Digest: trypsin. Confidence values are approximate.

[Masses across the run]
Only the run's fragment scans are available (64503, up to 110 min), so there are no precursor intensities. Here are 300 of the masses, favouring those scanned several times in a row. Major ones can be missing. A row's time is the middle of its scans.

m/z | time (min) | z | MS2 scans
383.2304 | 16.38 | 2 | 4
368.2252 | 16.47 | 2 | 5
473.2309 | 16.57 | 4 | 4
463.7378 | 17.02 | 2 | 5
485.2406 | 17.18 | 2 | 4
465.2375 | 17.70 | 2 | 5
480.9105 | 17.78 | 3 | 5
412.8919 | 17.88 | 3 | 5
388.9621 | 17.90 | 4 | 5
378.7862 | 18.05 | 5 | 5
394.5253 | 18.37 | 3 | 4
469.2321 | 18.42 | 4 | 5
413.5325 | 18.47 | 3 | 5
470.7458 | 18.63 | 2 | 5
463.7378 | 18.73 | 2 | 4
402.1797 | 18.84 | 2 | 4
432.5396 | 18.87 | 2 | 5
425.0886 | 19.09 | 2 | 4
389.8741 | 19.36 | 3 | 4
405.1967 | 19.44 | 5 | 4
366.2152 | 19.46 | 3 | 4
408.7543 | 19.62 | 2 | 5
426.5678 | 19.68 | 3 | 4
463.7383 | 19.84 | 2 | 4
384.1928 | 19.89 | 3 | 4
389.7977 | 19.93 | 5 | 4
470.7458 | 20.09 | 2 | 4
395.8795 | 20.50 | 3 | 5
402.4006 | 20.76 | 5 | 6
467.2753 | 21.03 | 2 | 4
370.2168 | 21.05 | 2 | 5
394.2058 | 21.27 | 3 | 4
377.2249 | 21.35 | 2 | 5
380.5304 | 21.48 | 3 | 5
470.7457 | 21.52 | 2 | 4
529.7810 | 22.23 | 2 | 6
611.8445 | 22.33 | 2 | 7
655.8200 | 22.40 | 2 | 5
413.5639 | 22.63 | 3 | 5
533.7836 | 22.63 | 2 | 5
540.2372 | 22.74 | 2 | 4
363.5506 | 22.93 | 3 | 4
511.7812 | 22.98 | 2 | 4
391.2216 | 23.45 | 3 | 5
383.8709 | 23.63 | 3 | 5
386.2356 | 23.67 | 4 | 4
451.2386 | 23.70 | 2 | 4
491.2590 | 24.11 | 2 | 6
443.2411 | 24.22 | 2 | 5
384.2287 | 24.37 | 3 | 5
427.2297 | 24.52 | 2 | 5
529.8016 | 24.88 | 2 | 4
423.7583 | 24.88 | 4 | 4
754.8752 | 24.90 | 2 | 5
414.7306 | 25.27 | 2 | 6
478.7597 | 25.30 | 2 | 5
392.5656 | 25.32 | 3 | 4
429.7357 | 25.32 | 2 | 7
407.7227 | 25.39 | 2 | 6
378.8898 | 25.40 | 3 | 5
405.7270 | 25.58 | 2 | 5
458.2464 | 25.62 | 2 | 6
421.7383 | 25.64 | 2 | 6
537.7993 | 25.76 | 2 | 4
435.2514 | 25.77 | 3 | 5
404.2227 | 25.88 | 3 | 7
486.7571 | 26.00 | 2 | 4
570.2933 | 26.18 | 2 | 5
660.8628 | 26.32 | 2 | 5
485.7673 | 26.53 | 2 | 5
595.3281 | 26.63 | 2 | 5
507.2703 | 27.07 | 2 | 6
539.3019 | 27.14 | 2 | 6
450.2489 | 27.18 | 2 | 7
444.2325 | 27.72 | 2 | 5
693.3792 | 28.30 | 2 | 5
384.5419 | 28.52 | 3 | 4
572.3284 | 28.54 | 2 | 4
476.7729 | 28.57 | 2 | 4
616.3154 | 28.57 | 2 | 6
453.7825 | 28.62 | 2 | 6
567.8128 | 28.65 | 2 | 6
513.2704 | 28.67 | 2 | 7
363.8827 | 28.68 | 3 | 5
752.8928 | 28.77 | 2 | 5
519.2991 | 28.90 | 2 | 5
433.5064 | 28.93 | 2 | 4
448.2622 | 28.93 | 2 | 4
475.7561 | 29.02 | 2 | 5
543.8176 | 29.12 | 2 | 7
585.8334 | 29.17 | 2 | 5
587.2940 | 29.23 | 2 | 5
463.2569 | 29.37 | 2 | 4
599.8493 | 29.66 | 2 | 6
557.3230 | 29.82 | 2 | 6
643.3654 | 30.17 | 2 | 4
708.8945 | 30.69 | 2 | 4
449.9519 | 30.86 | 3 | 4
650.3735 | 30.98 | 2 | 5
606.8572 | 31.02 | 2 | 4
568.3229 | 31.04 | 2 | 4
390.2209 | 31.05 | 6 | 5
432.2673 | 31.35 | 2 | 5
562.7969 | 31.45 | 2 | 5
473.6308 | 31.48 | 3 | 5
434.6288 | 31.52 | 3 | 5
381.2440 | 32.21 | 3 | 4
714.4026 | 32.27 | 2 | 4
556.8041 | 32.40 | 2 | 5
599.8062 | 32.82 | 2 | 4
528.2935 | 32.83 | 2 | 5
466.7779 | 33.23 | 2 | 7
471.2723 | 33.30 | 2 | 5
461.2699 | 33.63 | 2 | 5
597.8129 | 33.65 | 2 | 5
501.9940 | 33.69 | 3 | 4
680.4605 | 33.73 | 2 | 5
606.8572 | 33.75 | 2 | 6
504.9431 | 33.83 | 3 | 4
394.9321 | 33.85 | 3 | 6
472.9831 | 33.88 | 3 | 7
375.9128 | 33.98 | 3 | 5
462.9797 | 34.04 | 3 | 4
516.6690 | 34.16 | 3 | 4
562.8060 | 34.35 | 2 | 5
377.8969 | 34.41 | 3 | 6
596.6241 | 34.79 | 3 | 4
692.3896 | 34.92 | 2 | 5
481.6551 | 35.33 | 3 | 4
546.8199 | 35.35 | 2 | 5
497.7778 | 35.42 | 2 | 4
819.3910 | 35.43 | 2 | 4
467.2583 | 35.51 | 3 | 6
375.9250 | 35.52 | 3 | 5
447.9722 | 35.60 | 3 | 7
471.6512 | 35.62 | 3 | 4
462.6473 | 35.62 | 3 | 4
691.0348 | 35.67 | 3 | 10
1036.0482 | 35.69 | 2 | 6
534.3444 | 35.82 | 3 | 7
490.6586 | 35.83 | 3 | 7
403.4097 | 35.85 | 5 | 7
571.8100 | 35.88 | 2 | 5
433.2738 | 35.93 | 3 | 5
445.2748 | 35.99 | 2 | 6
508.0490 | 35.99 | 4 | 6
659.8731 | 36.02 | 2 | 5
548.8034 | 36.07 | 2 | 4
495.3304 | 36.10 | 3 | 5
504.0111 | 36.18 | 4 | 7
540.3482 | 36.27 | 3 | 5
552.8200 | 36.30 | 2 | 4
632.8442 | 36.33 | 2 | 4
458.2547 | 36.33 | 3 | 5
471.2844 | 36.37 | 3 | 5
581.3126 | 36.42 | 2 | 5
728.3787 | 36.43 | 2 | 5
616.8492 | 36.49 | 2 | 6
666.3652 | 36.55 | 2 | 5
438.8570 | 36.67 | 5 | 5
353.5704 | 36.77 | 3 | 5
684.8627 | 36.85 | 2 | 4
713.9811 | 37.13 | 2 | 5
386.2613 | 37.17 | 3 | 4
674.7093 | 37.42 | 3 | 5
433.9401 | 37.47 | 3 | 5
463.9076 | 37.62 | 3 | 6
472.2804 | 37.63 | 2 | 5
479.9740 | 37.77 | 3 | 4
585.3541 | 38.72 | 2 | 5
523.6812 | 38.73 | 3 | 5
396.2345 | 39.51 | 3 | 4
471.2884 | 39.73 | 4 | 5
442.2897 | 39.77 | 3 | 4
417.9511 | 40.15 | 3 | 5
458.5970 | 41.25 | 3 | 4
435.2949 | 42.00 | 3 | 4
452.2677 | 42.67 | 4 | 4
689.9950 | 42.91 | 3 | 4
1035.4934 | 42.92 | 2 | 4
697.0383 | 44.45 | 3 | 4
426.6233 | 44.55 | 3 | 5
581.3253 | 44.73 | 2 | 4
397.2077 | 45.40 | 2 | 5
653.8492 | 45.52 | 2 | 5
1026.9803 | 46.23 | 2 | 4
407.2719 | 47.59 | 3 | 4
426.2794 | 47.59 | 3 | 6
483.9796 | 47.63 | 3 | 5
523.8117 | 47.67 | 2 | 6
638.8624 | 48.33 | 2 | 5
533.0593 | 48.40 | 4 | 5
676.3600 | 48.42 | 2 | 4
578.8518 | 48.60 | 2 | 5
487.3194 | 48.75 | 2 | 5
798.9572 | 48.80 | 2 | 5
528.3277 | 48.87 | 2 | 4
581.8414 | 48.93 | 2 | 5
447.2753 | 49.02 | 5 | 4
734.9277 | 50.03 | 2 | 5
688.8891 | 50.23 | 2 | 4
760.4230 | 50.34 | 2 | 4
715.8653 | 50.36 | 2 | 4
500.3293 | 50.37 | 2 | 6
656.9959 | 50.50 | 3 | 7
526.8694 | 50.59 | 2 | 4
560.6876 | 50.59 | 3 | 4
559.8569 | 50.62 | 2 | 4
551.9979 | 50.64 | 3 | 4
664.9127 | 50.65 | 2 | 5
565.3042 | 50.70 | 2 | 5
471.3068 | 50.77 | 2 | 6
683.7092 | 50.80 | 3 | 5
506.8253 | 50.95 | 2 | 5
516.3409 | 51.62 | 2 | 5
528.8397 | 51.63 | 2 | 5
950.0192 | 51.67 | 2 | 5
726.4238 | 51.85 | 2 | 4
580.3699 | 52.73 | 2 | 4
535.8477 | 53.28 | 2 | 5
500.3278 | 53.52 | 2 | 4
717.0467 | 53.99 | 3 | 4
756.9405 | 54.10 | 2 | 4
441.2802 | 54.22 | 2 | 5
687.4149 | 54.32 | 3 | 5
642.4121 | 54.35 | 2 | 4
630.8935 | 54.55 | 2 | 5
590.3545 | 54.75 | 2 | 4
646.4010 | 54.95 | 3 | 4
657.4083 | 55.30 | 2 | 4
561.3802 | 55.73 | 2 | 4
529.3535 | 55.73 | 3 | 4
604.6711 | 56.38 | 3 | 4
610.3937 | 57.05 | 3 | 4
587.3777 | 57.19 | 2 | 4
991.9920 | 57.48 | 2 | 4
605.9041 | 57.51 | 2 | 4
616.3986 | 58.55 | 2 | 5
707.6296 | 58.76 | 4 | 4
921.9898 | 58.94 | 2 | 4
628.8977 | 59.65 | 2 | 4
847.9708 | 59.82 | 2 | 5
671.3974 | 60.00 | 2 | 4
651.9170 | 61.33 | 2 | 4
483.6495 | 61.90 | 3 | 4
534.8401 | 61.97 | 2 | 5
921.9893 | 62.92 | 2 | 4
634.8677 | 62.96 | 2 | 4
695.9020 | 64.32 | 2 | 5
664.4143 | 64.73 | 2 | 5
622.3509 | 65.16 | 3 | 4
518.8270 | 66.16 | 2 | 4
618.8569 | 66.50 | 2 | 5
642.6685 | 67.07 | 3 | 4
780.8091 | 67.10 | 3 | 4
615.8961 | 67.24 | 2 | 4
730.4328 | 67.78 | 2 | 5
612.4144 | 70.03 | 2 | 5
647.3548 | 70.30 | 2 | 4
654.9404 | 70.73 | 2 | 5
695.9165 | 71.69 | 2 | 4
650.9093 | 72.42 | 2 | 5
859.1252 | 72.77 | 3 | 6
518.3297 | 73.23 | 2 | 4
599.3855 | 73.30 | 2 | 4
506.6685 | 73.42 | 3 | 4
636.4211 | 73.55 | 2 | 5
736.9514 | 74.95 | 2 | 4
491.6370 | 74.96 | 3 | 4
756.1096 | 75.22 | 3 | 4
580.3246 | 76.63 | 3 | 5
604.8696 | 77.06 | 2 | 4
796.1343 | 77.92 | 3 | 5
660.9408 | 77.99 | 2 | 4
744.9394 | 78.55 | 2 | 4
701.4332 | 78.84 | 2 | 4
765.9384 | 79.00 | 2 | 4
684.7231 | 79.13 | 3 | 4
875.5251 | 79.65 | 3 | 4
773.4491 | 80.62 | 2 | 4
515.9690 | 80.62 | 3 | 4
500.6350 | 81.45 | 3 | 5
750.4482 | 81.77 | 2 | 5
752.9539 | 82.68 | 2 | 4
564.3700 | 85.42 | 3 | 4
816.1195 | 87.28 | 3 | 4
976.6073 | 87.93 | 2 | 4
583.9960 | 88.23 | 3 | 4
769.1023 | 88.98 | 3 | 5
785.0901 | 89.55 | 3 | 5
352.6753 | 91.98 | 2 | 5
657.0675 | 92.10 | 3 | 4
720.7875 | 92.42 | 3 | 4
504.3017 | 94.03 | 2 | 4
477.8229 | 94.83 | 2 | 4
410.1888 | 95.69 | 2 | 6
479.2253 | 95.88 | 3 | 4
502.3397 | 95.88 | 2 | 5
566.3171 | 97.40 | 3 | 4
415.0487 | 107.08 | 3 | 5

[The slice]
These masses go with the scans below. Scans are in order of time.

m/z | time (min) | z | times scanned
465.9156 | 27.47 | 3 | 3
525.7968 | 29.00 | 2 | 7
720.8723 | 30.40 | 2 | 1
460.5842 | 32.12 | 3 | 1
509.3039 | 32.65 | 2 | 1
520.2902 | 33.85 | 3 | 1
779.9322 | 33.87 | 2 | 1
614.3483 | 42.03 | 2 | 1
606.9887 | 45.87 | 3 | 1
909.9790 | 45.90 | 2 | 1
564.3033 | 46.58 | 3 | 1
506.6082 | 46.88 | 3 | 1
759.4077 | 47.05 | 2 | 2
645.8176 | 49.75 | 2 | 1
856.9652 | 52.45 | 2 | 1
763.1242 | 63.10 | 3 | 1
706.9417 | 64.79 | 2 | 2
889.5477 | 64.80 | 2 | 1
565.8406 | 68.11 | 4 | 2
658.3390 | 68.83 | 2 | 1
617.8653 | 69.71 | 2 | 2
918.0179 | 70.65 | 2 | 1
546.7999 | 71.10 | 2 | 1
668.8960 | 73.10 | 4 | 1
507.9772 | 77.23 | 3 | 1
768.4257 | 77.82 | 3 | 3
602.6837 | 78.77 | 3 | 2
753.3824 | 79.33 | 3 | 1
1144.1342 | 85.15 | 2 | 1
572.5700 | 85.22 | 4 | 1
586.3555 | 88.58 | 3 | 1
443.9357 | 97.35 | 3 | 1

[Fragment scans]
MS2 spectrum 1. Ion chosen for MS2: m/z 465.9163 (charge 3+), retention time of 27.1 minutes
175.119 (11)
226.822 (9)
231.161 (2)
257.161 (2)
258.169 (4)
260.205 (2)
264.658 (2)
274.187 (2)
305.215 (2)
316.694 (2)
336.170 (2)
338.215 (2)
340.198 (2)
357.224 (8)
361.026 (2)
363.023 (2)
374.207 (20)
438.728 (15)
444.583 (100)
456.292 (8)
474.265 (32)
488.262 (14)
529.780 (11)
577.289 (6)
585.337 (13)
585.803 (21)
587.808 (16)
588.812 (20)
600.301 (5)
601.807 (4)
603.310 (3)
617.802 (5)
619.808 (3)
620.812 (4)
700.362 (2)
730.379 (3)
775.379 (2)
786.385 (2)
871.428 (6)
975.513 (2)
Peptide: [TMTpro]-RGNDEVM[Oxidation]VR
P(correct): 99%
Lower-ranked matches: nothing close
Peak identities: 175.119 [y1+] | 231.161 [b1++] | 257.161 [y2-NH3+] | 274.187 [y2+] | 305.215 [intact tag] | 316.694 [b3++] | 357.224 [y3-CH4SO+] | 374.207 [b4++] | 438.728 [b5++] | 444.583 [parent-CH4SO+++] | 456.292 [y4-CH4SO+] | 488.262 [b6++] | 585.337 [y5-CH4SO+] | 700.362 [y6-CH4SO+] | 730.379 [b4-NH3+] | 871.428 [y8-CH4SO+] | 975.513 [b6+]

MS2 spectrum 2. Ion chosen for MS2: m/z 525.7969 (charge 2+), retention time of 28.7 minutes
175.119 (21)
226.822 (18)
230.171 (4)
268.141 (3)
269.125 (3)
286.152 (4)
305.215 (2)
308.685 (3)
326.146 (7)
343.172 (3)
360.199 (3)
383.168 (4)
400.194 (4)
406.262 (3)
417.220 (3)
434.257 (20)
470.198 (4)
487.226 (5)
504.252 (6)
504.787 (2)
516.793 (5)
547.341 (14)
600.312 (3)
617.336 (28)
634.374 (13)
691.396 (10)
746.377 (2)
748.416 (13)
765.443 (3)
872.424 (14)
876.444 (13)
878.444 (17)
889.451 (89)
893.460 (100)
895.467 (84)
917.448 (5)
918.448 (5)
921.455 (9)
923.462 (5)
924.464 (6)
Peptide: [TMTpro]-ELSGGQR
P(correct): 99%
Lower-ranked matches: nothing close
Peak identities: 175.119 [y1+] | 286.152 [y2-NH3+] | 305.215 [intact tag] | 343.172 [y3-NH3+] | 360.199 [y3+] | 400.194 [y4-NH3+] | 406.262 [a1+] | 417.220 [y4+] | 434.257 [b1+] | 487.226 [y5-NH3+] | 504.252 [y5+] | 516.793 [parent-H2O++] | 547.341 [b2+] | 600.312 [y6-NH3+] | 617.336 [y6+] | 634.374 [b3+] | 691.396 [b4+] | 748.416 [b5+]

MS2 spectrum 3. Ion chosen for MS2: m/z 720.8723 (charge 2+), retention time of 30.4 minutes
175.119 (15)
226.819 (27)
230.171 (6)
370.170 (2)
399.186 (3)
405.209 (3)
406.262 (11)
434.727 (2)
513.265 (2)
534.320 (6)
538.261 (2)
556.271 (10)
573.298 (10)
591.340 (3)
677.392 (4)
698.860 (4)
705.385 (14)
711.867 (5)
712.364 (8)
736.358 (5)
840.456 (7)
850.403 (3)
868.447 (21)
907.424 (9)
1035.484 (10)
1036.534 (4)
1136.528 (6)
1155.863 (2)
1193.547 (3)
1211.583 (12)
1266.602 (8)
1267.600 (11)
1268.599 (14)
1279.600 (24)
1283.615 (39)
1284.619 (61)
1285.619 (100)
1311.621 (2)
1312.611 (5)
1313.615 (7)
Peptide: [TMTpro]-TQGNYPATER
P(correct): 99%
Lower-ranked matches: nothing close
Peak identities: 175.119 [y1+] | 399.186 [internal PATE] | 405.209 [y3+] | 406.262 [b1+] | 534.320 [b2+] | 556.271 [y5-NH3+] | 573.298 [y5+] | 591.340 [b3+] | 677.392 [a4+] | 705.385 [b4+] | 711.867 [parent-H2O++] | 712.364 [parent-NH3++] | 736.358 [y6+] | 840.456 [a5+] | 850.403 [y7+] | 868.447 [b5+] | 907.424 [y8+] | 1035.484 [y9+] | 1036.534 [b7+]

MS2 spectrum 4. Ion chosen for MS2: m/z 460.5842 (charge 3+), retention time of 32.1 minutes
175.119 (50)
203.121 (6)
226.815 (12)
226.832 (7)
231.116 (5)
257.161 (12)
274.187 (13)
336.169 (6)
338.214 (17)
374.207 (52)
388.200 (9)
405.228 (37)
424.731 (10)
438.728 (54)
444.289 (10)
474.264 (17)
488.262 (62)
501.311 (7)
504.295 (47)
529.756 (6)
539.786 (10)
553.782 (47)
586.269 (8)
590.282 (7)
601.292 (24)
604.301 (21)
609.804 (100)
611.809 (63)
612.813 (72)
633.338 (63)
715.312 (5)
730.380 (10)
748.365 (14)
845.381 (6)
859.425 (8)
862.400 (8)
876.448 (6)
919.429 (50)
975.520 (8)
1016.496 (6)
Compared with scan 1, the neutral mass is about 16.00 Da lighter. The peaks in common include that scan's b4++, b5++, b6+, b6++, y1+ and y2+.
Peptide: [TMTpro]-RGNDEVMVR
P(correct): 99%
Lower-ranked matches: nothing close
Peak identities: 175.119 [y1+] | 203.121 [internal VM-CO] | 231.116 [internal VM] | 257.161 [y2-NH3+] | 274.187 [y2+] | 374.207 [b4++] | 388.200 [y3-NH3+] | 405.228 [y3+] | 438.728 [b5++] | 488.262 [b6++] | 501.311 [b2-NH3+] | 504.295 [y4+] | 553.782 [b7++] | 633.338 [y5+] | 730.380 [b4-NH3+] | 748.365 [y6+] | 845.381 [y7-NH3+] | 859.425 [b5-NH3+] | 862.400 [y7+] | 876.448 [b5+] | 919.429 [y8+] | 975.520 [b6+]

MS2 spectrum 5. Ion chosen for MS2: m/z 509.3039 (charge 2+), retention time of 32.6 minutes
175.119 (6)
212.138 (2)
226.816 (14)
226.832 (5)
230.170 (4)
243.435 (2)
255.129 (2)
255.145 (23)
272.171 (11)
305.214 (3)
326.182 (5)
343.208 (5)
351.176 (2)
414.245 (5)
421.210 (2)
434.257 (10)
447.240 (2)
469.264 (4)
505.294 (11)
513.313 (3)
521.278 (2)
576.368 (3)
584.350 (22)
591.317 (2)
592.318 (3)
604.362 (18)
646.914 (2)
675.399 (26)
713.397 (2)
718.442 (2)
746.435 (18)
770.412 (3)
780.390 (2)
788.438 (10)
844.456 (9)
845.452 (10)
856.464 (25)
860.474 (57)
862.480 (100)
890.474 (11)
Peptide: [TMTpro]-EAVAAPR
P(correct): 99%
Lower-ranked matches: nothing close
Peak identities: 175.119 [y1+] | 255.145 [y2-NH3+] | 272.171 [y2+] | 305.214 [intact tag] | 326.182 [y3-NH3+] | 343.208 [y3+] | 414.245 [y4+] | 434.257 [b1+] | 505.294 [b2+] | 513.313 [y5+] | 576.368 [a3+] | 584.350 [y6+] | 604.362 [b3+] | 675.399 [b4+] | 718.442 [a5+] | 746.435 [b5+]

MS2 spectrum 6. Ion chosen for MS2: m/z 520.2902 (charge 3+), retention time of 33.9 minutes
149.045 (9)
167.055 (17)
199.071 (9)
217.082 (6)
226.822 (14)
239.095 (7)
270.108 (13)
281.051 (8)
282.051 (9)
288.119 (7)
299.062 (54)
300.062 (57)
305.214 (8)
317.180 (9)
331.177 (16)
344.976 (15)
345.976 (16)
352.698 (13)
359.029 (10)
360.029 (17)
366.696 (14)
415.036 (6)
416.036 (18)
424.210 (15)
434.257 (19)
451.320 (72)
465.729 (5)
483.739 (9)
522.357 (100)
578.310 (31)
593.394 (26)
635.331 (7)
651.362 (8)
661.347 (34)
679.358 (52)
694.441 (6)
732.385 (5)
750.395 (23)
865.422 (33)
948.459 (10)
Peptide: [TMTpro]-ESGTADTAAK[TMTpro]
P(correct): 99%
Lower-ranked matches: nothing close
Peak identities: 199.071 [internal DT-H2O] | 217.082 [internal DT] | 270.108 [internal TAD-H2O] | 288.119 [internal TAD] | 305.214 [intact tag] | 434.257 [b1+] | 451.320 [y1+] | 522.357 [y2+] | 578.310 [b3+] | 593.394 [y3+] | 651.362 [a4+] | 661.347 [b4-H2O+] | 679.358 [b4+] | 694.441 [y4+] | 732.385 [b5-H2O+] | 750.395 [b5+] | 865.422 [b6+] | 948.459 [b7-H2O+]

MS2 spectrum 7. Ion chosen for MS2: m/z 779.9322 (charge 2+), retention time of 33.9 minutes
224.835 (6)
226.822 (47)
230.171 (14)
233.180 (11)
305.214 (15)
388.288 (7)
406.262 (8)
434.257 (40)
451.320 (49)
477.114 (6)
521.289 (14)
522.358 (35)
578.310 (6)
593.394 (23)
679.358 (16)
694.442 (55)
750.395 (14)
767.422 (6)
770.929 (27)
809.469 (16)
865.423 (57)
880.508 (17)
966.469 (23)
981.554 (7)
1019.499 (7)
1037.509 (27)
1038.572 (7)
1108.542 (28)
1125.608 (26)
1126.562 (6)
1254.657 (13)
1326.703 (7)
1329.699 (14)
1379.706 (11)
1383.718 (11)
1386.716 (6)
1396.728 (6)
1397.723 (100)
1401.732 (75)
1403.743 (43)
The same neutral mass as scan 6, in a different charge state and at about the same time. Shared peaks include scan 6's b3+, b4+, b5+, b6+, y1+, y2+, y3+ and y4+.
Peptide: [TMTpro]-ESGTADTAAK[TMTpro]
P(correct): 99%
Lower-ranked matches: nothing close
Peak identities: 305.214 [intact tag] | 406.262 [a1+] | 434.257 [b1+] | 451.320 [y1+] | 521.289 [b2+] | 522.358 [y2+] | 578.310 [b3+] | 593.394 [y3+] | 679.358 [b4+] | 694.442 [y4+] | 750.395 [b5+] | 770.929 [parent-H2O++] | 809.469 [y5+] | 865.423 [b6+] | 880.508 [y6+] | 966.469 [b7+] | 981.554 [y7+] | 1019.499 [b8-H2O+] | 1037.509 [b8+] | 1038.572 [y8+] | 1108.542 [b9+] | 1125.608 [y9+]

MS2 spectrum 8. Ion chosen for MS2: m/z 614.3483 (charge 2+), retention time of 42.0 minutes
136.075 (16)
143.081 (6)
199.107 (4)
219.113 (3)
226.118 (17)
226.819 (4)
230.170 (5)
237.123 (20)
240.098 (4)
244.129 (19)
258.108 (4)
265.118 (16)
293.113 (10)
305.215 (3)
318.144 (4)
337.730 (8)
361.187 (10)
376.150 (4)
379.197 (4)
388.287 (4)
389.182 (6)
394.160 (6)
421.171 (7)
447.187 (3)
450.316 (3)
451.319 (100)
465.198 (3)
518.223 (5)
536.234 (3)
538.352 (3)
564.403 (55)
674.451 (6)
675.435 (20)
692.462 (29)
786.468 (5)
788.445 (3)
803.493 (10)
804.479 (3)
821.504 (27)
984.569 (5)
Peptide: AATYEQIK[TMTpro]
P(correct): 99%
Lower-ranked matches: nothing close
Peak identities: 136.075 [Imm-Y] | 143.081 [b2+] | 226.118 [b3-H2O+] | 237.123 [internal TY-CO] | 240.098 [internal EQ-H2O] | 244.129 [b3+] | 258.108 [internal EQ] | 265.118 [internal TY] | 293.113 [internal YE] | 305.215 [intact tag] | 376.150 [internal TYE-H2O] | 389.182 [b4-H2O+] | 394.160 [internal TYE] | 421.171 [internal YEQ] | 451.319 [y1+] | 465.198 [internal ATYE] | 518.223 [b5-H2O+] | 536.234 [b5+] | 564.403 [y2+] | 674.451 [y3-H2O+] | 675.435 [y3-NH3+] | 692.462 [y3+] | 803.493 [y4-H2O+] | 804.479 [y4-NH3+] | 821.504 [y4+] | 984.569 [y5+]

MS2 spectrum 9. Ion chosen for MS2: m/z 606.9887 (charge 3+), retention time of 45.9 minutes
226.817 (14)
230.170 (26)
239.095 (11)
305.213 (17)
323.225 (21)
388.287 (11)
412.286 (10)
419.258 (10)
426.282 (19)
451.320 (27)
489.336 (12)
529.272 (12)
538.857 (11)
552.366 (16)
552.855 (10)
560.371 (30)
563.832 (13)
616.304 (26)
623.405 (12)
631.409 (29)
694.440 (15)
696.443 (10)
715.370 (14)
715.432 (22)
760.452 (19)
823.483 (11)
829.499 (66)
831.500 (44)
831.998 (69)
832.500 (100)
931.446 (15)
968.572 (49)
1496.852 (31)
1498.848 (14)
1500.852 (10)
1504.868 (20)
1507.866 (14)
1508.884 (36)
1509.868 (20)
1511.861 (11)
Peptide: [TMTpro]-ALAAEQSEVSPEQR
P(correct): 99%
Lower-ranked matches: nothing close
Peak identities: 305.213 [intact tag] | 489.336 [b2+] | 529.272 [y4+] | 560.371 [b3+] | 616.304 [y5+] | 631.409 [b4+] | 715.370 [y6+] | 760.452 [b5+] | 931.446 [y8+]

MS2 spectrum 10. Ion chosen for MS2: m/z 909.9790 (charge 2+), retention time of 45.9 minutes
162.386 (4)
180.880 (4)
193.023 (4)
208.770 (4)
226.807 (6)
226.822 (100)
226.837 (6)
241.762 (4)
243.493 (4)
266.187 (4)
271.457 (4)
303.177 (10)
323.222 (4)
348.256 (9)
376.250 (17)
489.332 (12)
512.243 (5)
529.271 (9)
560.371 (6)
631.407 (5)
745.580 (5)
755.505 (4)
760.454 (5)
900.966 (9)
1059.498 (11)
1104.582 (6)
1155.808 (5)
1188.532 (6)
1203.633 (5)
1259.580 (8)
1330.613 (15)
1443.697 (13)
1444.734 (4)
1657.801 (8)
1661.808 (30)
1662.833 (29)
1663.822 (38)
The same neutral mass as scan 9, at another charge and at about the same time. Shared peaks include scan 9's b2+, b3+, b4+, b5+ and y4+.
Peptide: [TMTpro]-ALAAEQSEVSPEQR
P(correct): 99%
Lower-ranked matches: nothing close
Peak identities: 303.177 [y2+] | 348.256 [a1+] | 376.250 [b1+] | 489.332 [b2+] | 512.243 [y4-NH3+] | 529.271 [y4+] | 560.371 [b3+] | 631.407 [b4+] | 760.454 [b5+] | 900.966 [parent-H2O++] | 1059.498 [y9+] | 1104.582 [b8+] | 1188.532 [y10+] | 1203.633 [b9+] | 1259.580 [y11+] | 1330.613 [y12+] | 1443.697 [y13+]

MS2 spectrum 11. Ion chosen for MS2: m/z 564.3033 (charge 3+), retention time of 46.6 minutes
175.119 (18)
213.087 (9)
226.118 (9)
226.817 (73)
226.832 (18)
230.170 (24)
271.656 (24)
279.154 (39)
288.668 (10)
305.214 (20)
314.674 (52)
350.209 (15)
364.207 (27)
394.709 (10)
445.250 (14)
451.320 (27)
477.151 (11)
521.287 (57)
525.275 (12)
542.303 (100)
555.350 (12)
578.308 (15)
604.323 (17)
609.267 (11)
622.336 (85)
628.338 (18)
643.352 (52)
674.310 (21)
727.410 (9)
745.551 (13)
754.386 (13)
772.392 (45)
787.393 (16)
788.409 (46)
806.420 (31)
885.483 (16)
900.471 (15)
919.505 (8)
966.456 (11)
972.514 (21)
Peptide: [TMTpro]-TDTPSLETPQAAR
P(correct): 99%
Lower-ranked matches: nothing close
Peak identities: 175.119 [y1+] | 226.118 [internal PQ] | 271.656 [y5++] | 305.214 [intact tag] | 445.250 [y4+] | 521.287 [b2+] | 525.275 [y5-NH3+] | 542.303 [y5+] | 604.323 [b3-H2O+] | 622.336 [b3+] | 643.352 [y6+] | 754.386 [y7-H2O+] | 772.392 [y7+] | 788.409 [b5-H2O+] | 806.420 [b5+] | 885.483 [y8+] | 919.505 [b6+] | 972.514 [y9+]

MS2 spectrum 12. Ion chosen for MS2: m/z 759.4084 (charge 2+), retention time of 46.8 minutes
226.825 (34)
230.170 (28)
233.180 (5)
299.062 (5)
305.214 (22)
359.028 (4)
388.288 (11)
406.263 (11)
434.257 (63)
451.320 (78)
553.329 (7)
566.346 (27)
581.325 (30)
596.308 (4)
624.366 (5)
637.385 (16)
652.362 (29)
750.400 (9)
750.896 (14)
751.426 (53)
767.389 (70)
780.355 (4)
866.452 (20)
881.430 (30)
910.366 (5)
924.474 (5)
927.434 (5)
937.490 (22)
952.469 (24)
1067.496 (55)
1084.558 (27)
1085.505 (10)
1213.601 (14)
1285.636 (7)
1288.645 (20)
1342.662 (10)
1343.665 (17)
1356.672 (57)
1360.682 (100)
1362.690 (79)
Peptide: [TMTpro]-EFADNADK[TMTpro]
P(correct): 99%
Lower-ranked matches: nothing close
Peak identities: 305.214 [intact tag] | 406.263 [a1+] | 434.257 [b1+] | 451.320 [y1+] | 553.329 [a2+] | 566.346 [y2+] | 581.325 [b2+] | 624.366 [a3+] | 637.385 [y3+] | 652.362 [b3+] | 750.400 [parent-H2O++] | 750.896 [parent-NH3++] | 751.426 [y4+] | 767.389 [b4+] | 866.452 [y5+] | 881.430 [b5+] | 924.474 [a6+] | 937.490 [y6+] | 952.469 [b6+] | 1067.496 [b7+] | 1084.558 [y7+]

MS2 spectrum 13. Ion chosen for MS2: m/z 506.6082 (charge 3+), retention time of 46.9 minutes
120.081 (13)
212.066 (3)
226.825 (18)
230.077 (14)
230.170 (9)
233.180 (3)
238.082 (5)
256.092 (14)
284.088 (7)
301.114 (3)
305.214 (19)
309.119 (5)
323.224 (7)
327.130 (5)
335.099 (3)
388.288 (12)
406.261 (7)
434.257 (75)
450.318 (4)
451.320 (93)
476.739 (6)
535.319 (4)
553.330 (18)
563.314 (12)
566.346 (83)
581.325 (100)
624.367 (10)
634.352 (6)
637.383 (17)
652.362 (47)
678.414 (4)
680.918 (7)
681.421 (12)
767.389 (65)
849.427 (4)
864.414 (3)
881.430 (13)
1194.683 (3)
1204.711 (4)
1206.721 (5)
The same neutral mass as scan 12, in a different charge state and at about the same time. Recurring here: scan 12's b1+, b2+, b3+, b4+, b5+, y1+, y2+ and y3+.
Peptide: [TMTpro]-EFADNADK[TMTpro]
P(correct): 99%
Lower-ranked matches: nothing close
Peak identities: 120.081 [Imm-F] | 230.077 [internal DN] | 301.114 [internal ADN] | 305.214 [intact tag] | 406.261 [a1+] | 434.257 [b1+] | 451.320 [y1+] | 553.330 [a2+] | 563.314 [b2-H2O+] | 566.346 [y2+] | 581.325 [b2+] | 624.367 [a3+] | 634.352 [b3-H2O+] | 637.383 [y3+] | 652.362 [b3+] | 767.389 [b4+] | 849.427 [y5-NH3+] | 881.430 [b5+]

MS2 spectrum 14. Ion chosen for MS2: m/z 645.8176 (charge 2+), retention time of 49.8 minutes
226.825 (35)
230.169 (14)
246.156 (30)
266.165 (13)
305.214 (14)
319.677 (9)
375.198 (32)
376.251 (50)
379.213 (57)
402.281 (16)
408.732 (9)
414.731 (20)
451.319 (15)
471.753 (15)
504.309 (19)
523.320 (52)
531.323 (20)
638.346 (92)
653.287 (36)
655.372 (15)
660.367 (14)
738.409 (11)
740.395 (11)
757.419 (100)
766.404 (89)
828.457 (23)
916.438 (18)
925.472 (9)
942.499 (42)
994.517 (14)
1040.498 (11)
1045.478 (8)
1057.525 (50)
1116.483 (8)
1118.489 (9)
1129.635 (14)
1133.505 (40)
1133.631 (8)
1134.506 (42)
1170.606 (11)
Peptide: [TMTpro]-FADYDEAR
P(correct): 98%
Lower-ranked matches: nothing close
Peak identities: 246.156 [y2+] | 305.214 [intact tag] | 375.198 [y3+] | 523.320 [b2+] | 638.346 [b3+] | 653.287 [y5+] | 916.438 [b5+] | 1045.478 [b6+]

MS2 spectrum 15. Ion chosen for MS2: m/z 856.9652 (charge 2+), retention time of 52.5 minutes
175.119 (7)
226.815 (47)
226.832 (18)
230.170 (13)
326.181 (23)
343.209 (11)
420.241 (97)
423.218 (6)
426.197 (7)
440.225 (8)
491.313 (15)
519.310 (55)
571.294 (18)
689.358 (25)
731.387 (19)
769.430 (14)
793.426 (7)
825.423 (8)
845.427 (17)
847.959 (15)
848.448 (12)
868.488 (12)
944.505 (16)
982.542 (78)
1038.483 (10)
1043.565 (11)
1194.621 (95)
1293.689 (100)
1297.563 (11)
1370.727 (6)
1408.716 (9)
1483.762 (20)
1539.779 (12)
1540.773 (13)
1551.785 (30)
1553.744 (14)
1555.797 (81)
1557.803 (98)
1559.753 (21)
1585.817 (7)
Peptide: [TMTpro]-DVPDNVVVGGNPAR
P(correct): 99%
Lower-ranked matches: nothing close
Peak identities: 175.119 [y1+] | 326.181 [y3-NH3+] | 343.209 [y3+] | 420.241 [b1+] | 426.197 [internal VPDN] | 440.225 [y4-NH3+] | 491.313 [a2+] | 519.310 [b2+] | 571.294 [y6+] | 731.387 [b4+] | 769.430 [y8+] | 845.427 [b5+] | 847.959 [parent-H2O++] | 848.448 [parent-NH3++] | 944.505 [b6+] | 982.542 [y10+] | 1043.565 [b7+] | 1194.621 [y12+] | 1293.689 [y13+] | 1370.727 [b11+]

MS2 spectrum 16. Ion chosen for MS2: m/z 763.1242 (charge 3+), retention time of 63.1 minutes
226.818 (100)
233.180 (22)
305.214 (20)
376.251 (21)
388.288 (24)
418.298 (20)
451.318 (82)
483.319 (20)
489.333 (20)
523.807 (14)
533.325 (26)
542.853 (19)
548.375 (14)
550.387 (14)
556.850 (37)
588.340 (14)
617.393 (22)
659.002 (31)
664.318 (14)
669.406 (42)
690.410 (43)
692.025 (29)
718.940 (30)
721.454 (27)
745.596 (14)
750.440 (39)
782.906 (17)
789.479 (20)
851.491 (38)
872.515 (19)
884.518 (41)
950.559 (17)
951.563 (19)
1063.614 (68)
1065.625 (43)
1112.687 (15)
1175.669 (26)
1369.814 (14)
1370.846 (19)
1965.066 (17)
Peptide: [TMTpro]-IDK[TMTpro]FPQVTGGGQK[TMTpro]
P(correct): 99%
Lower-ranked matches: nothing close
Peak identities: 305.214 [intact tag] | 418.298 [b1+] | 451.318 [y1+] | 483.319 [b3++] | 533.325 [b2+] | 556.850 [b4++] | 588.340 [y9++] | 669.406 [b6++] | 718.940 [b7++] | 750.440 [y5+] | 851.491 [y6+] | 950.559 [y7+] | 951.563 [y7+ iso1] | 1112.687 [b4+] | 1175.669 [y9+]

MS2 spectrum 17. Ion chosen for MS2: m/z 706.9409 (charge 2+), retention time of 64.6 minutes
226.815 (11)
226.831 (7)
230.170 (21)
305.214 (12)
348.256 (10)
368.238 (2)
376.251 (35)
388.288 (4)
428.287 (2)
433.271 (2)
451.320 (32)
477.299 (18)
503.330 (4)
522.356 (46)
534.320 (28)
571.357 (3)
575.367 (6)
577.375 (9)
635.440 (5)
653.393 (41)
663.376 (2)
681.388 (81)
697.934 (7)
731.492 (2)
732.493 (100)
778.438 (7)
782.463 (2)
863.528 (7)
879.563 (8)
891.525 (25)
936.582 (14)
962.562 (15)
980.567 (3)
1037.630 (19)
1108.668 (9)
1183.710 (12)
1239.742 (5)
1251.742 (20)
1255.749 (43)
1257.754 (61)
Peptide: [TMTpro]-ATGFPIAK[TMTpro]
P(correct): 99%
Lower-ranked matches: nothing close
Peak identities: 305.214 [intact tag] | 348.256 [a1+] | 376.251 [b1+] | 451.320 [y1+] | 477.299 [b2+] | 522.356 [y2+] | 534.320 [b3+] | 635.440 [y3+] | 653.393 [a4+] | 663.376 [b4-H2O+] | 681.388 [b4+] | 697.934 [parent-H2O++] | 732.493 [y4+] | 778.438 [b5+] | 863.528 [a6+] | 879.563 [y5+] | 891.525 [b6+] | 936.582 [y6+] | 962.562 [b7+] | 1037.630 [y7+]

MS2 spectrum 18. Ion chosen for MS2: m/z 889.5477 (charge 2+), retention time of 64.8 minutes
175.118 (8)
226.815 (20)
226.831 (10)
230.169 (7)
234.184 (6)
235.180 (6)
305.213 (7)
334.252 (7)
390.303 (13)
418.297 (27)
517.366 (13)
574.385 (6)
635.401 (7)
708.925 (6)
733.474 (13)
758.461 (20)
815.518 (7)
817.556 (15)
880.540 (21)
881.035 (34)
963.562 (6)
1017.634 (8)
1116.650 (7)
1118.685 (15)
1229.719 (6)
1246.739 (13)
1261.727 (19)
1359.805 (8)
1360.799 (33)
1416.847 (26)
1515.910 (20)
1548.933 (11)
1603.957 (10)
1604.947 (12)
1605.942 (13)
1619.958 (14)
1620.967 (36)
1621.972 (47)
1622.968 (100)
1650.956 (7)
Peptide: no confident match

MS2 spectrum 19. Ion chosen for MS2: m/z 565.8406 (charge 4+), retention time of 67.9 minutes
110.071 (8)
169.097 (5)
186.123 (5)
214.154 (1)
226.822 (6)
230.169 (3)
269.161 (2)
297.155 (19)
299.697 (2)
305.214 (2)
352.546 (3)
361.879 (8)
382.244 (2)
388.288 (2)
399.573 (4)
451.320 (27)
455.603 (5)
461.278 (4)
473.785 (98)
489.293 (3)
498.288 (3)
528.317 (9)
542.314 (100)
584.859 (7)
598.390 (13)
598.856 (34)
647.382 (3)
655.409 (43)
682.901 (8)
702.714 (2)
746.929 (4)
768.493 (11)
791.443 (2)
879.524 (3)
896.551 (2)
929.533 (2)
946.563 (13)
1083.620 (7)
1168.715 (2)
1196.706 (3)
Peptide: [TMTpro]-RGTVIDHIPAQIGFK[TMTpro]
P(correct): 99%
Lower-ranked matches: nothing close
Peak identities: 110.071 [Imm-H] | 169.097 [internal PA] | 297.155 [internal PAQ] | 299.697 [y2++] | 305.214 [intact tag] | 361.879 [b7+++] | 399.573 [b8+++] | 451.320 [y1+] | 455.603 [b10+++] | 473.785 [b6++] | 498.288 [b11+++] | 542.314 [b7++] | 598.390 [y2+] | 598.856 [b8++] | 647.382 [b9++] | 655.409 [y3+] | 682.901 [b10++] | 746.929 [b11++] | 768.493 [y4+] | 879.524 [y5-NH3+] | 896.551 [y5+] | 929.533 [b6-NH3+] | 946.563 [b6+] | 1083.620 [b7+] | 1168.715 [a8+] | 1196.706 [b8+]

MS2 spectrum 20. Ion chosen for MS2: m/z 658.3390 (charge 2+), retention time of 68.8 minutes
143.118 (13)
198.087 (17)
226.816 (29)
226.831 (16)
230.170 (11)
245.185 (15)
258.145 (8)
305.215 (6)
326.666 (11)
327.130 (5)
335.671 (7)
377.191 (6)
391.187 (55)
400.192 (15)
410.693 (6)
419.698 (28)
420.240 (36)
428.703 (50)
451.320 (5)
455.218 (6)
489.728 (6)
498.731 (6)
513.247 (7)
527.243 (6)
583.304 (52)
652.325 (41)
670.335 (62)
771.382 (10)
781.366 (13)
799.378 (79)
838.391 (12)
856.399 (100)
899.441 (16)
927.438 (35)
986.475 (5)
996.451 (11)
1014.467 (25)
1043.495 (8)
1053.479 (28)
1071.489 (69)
Peptide: [TMTpro]-DYSEGASGLL
P(correct): 99%
Lower-ranked matches: nothing close
Peak identities: 245.185 [y2+] | 258.145 [internal SGL] | 305.215 [intact tag] | 420.240 [b1+] | 583.304 [b2+] | 652.325 [b3-H2O+] | 670.335 [b3+] | 771.382 [a4+] | 781.366 [b4-H2O+] | 799.378 [b4+] | 838.391 [b5-H2O+] | 856.399 [b5+] | 899.441 [a6+] | 927.438 [b6+] | 986.475 [a7+] | 996.451 [b7-H2O+] | 1014.467 [b7+] | 1043.495 [a8+] | 1053.479 [b8-H2O+] | 1071.489 [b8+]

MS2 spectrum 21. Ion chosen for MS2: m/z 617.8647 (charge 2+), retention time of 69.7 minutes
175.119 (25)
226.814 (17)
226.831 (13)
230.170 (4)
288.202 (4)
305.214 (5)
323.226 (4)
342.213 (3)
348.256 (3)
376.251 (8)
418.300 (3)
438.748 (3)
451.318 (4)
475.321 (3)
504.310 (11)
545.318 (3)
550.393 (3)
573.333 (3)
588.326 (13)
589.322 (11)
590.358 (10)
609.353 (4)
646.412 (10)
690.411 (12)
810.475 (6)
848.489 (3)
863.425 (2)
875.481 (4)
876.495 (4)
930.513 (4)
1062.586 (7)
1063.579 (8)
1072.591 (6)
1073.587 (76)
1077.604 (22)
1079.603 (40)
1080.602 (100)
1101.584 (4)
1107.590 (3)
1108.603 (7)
Peptide: [TMTpro]-GLNTWLAR
P(correct): 90%
Lower-ranked matches: nothing close
Peak identities: 175.119 [y1+] | 305.214 [intact tag] | 342.213 [y3-NH3+] | 475.321 [b2+] | 545.318 [y4+] | 609.353 [parent-NH3++] | 690.411 [b4+] | 848.489 [a5+] | 876.495 [b5+]

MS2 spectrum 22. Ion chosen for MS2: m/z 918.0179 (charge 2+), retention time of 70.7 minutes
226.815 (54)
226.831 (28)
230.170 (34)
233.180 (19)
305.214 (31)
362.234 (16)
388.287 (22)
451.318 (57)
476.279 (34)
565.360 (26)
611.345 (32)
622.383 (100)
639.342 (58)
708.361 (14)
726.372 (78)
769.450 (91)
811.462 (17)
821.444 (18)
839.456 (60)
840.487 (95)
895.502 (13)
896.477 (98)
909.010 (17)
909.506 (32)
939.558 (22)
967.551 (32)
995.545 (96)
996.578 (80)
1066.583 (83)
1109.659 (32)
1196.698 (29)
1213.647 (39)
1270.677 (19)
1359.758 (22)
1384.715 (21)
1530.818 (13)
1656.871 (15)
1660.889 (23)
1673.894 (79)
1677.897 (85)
Peptide: [TMTpro]-GNYSLGVAFGNK[TMTpro]
P(correct): 99%
Lower-ranked matches: nothing close
Peak identities: 305.214 [intact tag] | 362.234 [b1+] | 451.318 [y1+] | 476.279 [b2+] | 565.360 [y2+] | 611.345 [a3+] | 622.383 [y3+] | 639.342 [b3+] | 708.361 [b4-H2O+] | 726.372 [b4+] | 769.450 [y4+] | 811.462 [a5+] | 821.444 [b5-H2O+] | 839.456 [b5+] | 840.487 [y5+] | 896.477 [b6+] | 909.010 [parent-H2O++] | 909.506 [parent-NH3++] | 939.558 [y6+] | 967.551 [a7+] | 995.545 [b7+] | 996.578 [y7+] | 1066.583 [b8+] | 1109.659 [y8+] | 1196.698 [y9+] | 1213.647 [b9+] | 1270.677 [b10+] | 1359.758 [y10+] | 1384.715 [b11+]

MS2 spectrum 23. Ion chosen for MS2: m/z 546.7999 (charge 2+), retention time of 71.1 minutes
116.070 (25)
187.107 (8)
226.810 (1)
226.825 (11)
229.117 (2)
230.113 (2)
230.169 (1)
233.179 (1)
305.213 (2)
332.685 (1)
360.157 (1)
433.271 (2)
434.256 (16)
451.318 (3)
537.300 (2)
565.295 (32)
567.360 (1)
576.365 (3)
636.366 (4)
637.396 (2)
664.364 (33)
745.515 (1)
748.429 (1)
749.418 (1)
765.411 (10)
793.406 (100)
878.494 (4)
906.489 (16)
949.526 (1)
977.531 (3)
Peptide: [TMTpro]-EMVELAP
P(correct): 99%
Lower-ranked matches: nothing close
Peak identities: 116.070 [y1+] | 187.107 [y2+] | 229.117 [internal VE] | 305.213 [intact tag] | 360.157 [internal MVE] | 434.256 [b1+] | 537.300 [a2+] | 565.295 [b2+] | 636.366 [a3+] | 664.364 [b3+] | 765.411 [a4+] | 793.406 [b4+] | 878.494 [a5+] | 906.489 [b5+] | 949.526 [a6+] | 977.531 [b6+]

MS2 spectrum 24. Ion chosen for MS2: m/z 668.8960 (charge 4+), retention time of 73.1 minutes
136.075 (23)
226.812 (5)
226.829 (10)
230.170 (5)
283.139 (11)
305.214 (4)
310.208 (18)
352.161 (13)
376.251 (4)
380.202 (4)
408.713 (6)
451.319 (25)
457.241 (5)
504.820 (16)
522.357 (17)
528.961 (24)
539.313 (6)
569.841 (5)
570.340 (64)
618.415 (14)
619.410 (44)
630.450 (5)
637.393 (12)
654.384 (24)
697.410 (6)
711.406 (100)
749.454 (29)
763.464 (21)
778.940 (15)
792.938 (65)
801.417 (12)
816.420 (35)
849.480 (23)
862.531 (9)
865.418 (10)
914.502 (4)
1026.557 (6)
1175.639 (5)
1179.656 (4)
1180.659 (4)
Peptide: [TMTpro]-AK[TMTpro]AEMPANYLIVGSPAK[TMTpro]
P(correct): 99%
Lower-ranked matches: nothing close
Peak identities: 136.075 [Imm-Y] | 283.139 [internal PAN] | 305.214 [intact tag] | 310.208 [y3++] | 376.251 [b1+] | 451.319 [y1+] | 504.820 [b4++] | 522.357 [y2+] | 570.340 [b5++] | 619.410 [y3+] | 654.384 [b7++] | 711.406 [b8++] | 763.464 [y5+] | 792.938 [b9++] | 849.480 [b10++] | 862.531 [y6+]

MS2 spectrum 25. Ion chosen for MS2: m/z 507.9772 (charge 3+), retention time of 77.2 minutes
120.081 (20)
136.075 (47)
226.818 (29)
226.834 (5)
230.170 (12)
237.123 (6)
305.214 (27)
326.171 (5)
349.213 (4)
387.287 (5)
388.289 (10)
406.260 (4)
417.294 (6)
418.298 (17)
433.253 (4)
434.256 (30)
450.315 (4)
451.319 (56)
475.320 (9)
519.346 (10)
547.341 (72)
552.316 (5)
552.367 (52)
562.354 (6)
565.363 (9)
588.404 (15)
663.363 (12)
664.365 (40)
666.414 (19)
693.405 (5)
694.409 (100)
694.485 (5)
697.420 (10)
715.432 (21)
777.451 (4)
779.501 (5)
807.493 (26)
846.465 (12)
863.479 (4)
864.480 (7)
Peptide: [TMTpro]-ELFIYTK[TMTpro]
P(correct): 99%
Lower-ranked matches: nothing close
Peak identities: 120.081 [Imm-F] | 136.075 [Imm-Y] | 305.214 [intact tag] | 349.213 [y3-H2O++] | 406.260 [a1+] | 434.256 [b1+] | 451.319 [y1+] | 519.346 [a2+] | 547.341 [b2+] | 552.367 [y2+] | 666.414 [a3+] | 694.409 [b3+] | 697.420 [y3-H2O+] | 715.432 [y3+] | 779.501 [a4+] | 807.493 [b4+]

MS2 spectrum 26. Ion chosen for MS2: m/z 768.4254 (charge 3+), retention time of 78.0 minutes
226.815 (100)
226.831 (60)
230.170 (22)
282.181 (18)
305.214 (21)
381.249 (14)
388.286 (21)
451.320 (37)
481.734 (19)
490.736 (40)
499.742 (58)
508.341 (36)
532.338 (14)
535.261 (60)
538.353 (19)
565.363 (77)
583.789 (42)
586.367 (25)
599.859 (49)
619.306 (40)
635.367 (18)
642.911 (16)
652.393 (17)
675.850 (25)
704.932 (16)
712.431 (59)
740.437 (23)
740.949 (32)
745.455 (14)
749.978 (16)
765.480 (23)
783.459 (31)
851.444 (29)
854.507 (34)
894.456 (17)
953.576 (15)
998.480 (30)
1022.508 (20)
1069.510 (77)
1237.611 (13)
Peptide: [TMTpro]-ATGTSEM[Oxidation]APALVAAFGGK[TMTpro]
P(correct): 99%
Lower-ranked matches: nothing close
Peak identities: 282.181 [internal PAL] | 305.214 [intact tag] | 381.249 [internal PALV] | 451.320 [y1+] | 508.341 [y2+] | 565.363 [y3+] | 635.367 [b4+] | 712.431 [y4+] | 783.459 [y5+] | 851.444 [b6+] | 854.507 [y6+] | 953.576 [y7+] | 998.480 [b7+] | 1069.510 [b8+] | 1237.611 [b10+]

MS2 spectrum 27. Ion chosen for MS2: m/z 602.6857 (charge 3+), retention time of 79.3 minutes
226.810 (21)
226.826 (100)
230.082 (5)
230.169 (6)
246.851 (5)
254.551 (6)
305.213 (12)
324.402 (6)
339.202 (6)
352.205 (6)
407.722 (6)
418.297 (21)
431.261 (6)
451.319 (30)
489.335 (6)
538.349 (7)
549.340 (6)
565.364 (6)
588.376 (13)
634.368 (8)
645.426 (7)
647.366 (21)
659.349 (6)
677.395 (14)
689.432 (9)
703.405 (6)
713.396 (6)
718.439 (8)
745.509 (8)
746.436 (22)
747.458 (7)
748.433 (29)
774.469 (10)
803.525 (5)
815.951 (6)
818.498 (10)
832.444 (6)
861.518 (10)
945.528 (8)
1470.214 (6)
Peptide: [TMTpro]-IMQAILEDHK[TMTpro]
P(correct): 99%
Lower-ranked matches: nothing close
Peak identities: 305.213 [intact tag] | 352.205 [y3++] | 407.722 [y4-H2O++] | 418.297 [b1+] | 451.319 [y1+] | 549.340 [b2+] | 588.376 [y2+] | 677.395 [b3+] | 703.405 [y3+] | 748.433 [b4+] | 832.444 [y4+] | 861.518 [b5+] | 945.528 [y5+]

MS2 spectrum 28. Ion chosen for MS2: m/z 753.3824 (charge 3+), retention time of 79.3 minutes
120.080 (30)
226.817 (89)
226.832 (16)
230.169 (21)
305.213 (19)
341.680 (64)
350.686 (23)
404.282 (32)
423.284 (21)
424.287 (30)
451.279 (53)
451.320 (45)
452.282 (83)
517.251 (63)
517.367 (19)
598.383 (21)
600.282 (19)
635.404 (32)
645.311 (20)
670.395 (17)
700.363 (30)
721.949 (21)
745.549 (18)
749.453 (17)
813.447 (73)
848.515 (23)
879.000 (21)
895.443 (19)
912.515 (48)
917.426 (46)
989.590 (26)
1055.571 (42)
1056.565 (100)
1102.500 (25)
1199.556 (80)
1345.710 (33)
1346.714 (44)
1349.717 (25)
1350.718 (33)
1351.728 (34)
Peptide: [TMTpro]-M[Oxidation]FTLVFPGQGSQQPGMGR
P(correct): 90%
Lower-ranked matches: nothing close
Peak identities: 120.080 [Imm-F] | 305.213 [intact tag] | 517.251 [y5+] | 600.282 [y12++] | 645.311 [y6+] | 700.363 [b3+] | 749.453 [b4-CH4SO+] | 813.447 [b4+] | 848.515 [b5-CH4SO+] | 895.443 [y17-NH3++] | 912.515 [b5+] | 917.426 [y9+] | 1102.500 [y11+] | 1199.556 [y12+]

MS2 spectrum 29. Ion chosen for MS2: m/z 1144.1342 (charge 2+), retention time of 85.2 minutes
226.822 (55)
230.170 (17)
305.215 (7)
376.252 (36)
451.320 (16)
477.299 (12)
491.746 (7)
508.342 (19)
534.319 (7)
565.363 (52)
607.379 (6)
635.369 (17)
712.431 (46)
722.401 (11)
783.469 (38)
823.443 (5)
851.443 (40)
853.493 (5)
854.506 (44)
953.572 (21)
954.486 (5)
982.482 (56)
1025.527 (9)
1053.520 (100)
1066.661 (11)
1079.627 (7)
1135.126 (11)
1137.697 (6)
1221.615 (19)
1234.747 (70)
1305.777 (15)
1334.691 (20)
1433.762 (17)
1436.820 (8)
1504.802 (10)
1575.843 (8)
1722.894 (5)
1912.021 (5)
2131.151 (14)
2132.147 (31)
Relative to scan 26, this peptide measures about 16.00 Da lighter. Recurring here: scan 26's b6+, y1+, y2+, y3+, y4+, y5+, y6+ and y7+. Shifted by that mass: scan 26's b7+ to 982.482, b8+ to 1053.520, b10+ to 1221.615.
Peptide: [TMTpro]-ATGTSEMAPALVAAFGGK[TMTpro]
P(correct): 99%
Lower-ranked matches: nothing close
Peak identities: 305.215 [intact tag] | 376.252 [b1+] | 451.320 [y1+] | 477.299 [b2+] | 508.342 [y2+] | 534.319 [b3+] | 565.363 [y3+] | 635.369 [b4+] | 712.431 [y4+] | 722.401 [b5+] | 783.469 [y5+] | 823.443 [a6+] | 851.443 [b6+] | 854.506 [y6+] | 953.572 [y7+] | 954.486 [a7+] | 982.482 [b7+] | 1025.527 [a8+] | 1053.520 [b8+] | 1066.661 [y8+] | 1135.126 [parent-H2O++] | 1137.697 [y9+] | 1221.615 [b10+] | 1234.747 [y10+] | 1305.777 [y11+] | 1334.691 [b11+] | 1433.762 [b12+] | 1436.820 [y12+] | 1504.802 [b13+] | 1575.843 [b14+] | 1722.894 [b15+] | 1912.021 [y17+]

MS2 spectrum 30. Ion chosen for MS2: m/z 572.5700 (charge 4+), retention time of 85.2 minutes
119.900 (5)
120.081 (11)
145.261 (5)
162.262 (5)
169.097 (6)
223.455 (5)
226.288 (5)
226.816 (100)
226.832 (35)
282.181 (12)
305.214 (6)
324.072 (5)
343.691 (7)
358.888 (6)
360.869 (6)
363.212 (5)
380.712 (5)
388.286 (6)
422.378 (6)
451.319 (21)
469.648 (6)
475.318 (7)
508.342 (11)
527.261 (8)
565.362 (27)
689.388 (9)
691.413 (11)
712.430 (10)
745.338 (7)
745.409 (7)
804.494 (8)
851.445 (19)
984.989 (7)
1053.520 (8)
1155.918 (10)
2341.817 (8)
Same neutral mass as scan 29, in a different charge state and at about the same time. The peaks in common include that scan's b6+, b8+, y1+, y2+, y3+ and y4+.
Peptide: [TMTpro]-ATGTSEMAPALVAAFGGK[TMTpro]
P(correct): 90%
Lower-ranked matches: nothing close
Peak identities: 120.081 [Imm-F] | 282.181 [internal PAL] | 305.214 [intact tag] | 451.319 [y1+] | 508.342 [y2+] | 565.362 [y3+] | 712.430 [y4+] | 851.445 [b6+] | 1053.520 [b8+]

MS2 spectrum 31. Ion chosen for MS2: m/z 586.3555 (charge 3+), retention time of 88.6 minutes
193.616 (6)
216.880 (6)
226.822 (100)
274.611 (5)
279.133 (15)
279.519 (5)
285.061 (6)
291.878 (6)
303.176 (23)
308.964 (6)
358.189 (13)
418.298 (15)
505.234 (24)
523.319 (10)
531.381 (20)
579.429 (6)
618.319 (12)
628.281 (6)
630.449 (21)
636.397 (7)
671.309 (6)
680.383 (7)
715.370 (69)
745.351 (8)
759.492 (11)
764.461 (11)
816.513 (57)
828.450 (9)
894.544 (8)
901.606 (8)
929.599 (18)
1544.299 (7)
Peptide: [TMTpro]-LIVEGLLPISDGAR
P(correct): 99%
Lower-ranked matches: nothing close
Peak identities: 303.176 [y3+] | 358.189 [y7++] | 418.298 [b1+] | 505.234 [y5+] | 531.381 [b2+] | 618.319 [y6+] | 630.449 [b3+] | 715.370 [y7+] | 759.492 [b4+] | 816.513 [b5+] | 828.450 [y8+] | 901.606 [a6+] | 929.599 [b6+]

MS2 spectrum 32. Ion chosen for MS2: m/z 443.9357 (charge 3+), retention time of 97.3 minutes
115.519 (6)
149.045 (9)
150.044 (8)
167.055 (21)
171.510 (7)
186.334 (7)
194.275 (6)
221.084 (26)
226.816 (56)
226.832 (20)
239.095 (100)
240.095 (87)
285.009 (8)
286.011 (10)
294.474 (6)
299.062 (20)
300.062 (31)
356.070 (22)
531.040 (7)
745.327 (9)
Peptide: unassigned

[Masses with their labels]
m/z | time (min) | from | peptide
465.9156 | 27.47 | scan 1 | [TMTpro]-RGNDEVM[Oxidation]VR
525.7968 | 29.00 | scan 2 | [TMTpro]-ELSGGQR
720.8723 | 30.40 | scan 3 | [TMTpro]-TQGNYPATER
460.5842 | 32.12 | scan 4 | [TMTpro]-RGNDEVMVR
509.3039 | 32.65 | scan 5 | [TMTpro]-EAVAAPR
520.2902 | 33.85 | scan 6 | [TMTpro]-ESGTADTAAK[TMTpro]
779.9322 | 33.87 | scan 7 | [TMTpro]-ESGTADTAAK[TMTpro]
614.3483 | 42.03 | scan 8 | AATYEQIK[TMTpro]
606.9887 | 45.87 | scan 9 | [TMTpro]-ALAAEQSEVSPEQR
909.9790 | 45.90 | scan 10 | [TMTpro]-ALAAEQSEVSPEQR
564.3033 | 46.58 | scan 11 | [TMTpro]-TDTPSLETPQAAR
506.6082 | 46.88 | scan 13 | [TMTpro]-EFADNADK[TMTpro]
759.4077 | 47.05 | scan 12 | [TMTpro]-EFADNADK[TMTpro]
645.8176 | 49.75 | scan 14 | [TMTpro]-FADYDEAR
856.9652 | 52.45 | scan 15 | [TMTpro]-DVPDNVVVGGNPAR
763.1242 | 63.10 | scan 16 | [TMTpro]-IDK[TMTpro]FPQVTGGGQK[TMTpro]
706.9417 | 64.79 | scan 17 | [TMTpro]-ATGFPIAK[TMTpro]
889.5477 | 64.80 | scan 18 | no label
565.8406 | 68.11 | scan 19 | [TMTpro]-RGTVIDHIPAQIGFK[TMTpro]
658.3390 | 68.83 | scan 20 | [TMTpro]-DYSEGASGLL
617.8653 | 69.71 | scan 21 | [TMTpro]-GLNTWLAR
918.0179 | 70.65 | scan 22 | [TMTpro]-GNYSLGVAFGNK[TMTpro]
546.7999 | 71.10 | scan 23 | [TMTpro]-EMVELAP
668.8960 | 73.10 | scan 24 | [TMTpro]-AK[TMTpro]AEMPANYLIVGSPAK[TMTpro]
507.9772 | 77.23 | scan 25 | [TMTpro]-ELFIYTK[TMTpro]
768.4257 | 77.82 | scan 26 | [TMTpro]-ATGTSEM[Oxidation]APALVAAFGGK[TMTpro]
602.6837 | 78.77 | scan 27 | [TMTpro]-IMQAILEDHK[TMTpro]
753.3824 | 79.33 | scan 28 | [TMTpro]-M[Oxidation]FTLVFPGQGSQQPGMGR
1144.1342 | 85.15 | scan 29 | [TMTpro]-ATGTSEMAPALVAAFGGK[TMTpro]
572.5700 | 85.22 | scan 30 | [TMTpro]-ATGTSEMAPALVAAFGGK[TMTpro]
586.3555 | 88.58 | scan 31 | [TMTpro]-LIVEGLLPISDGAR
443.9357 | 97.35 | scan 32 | no label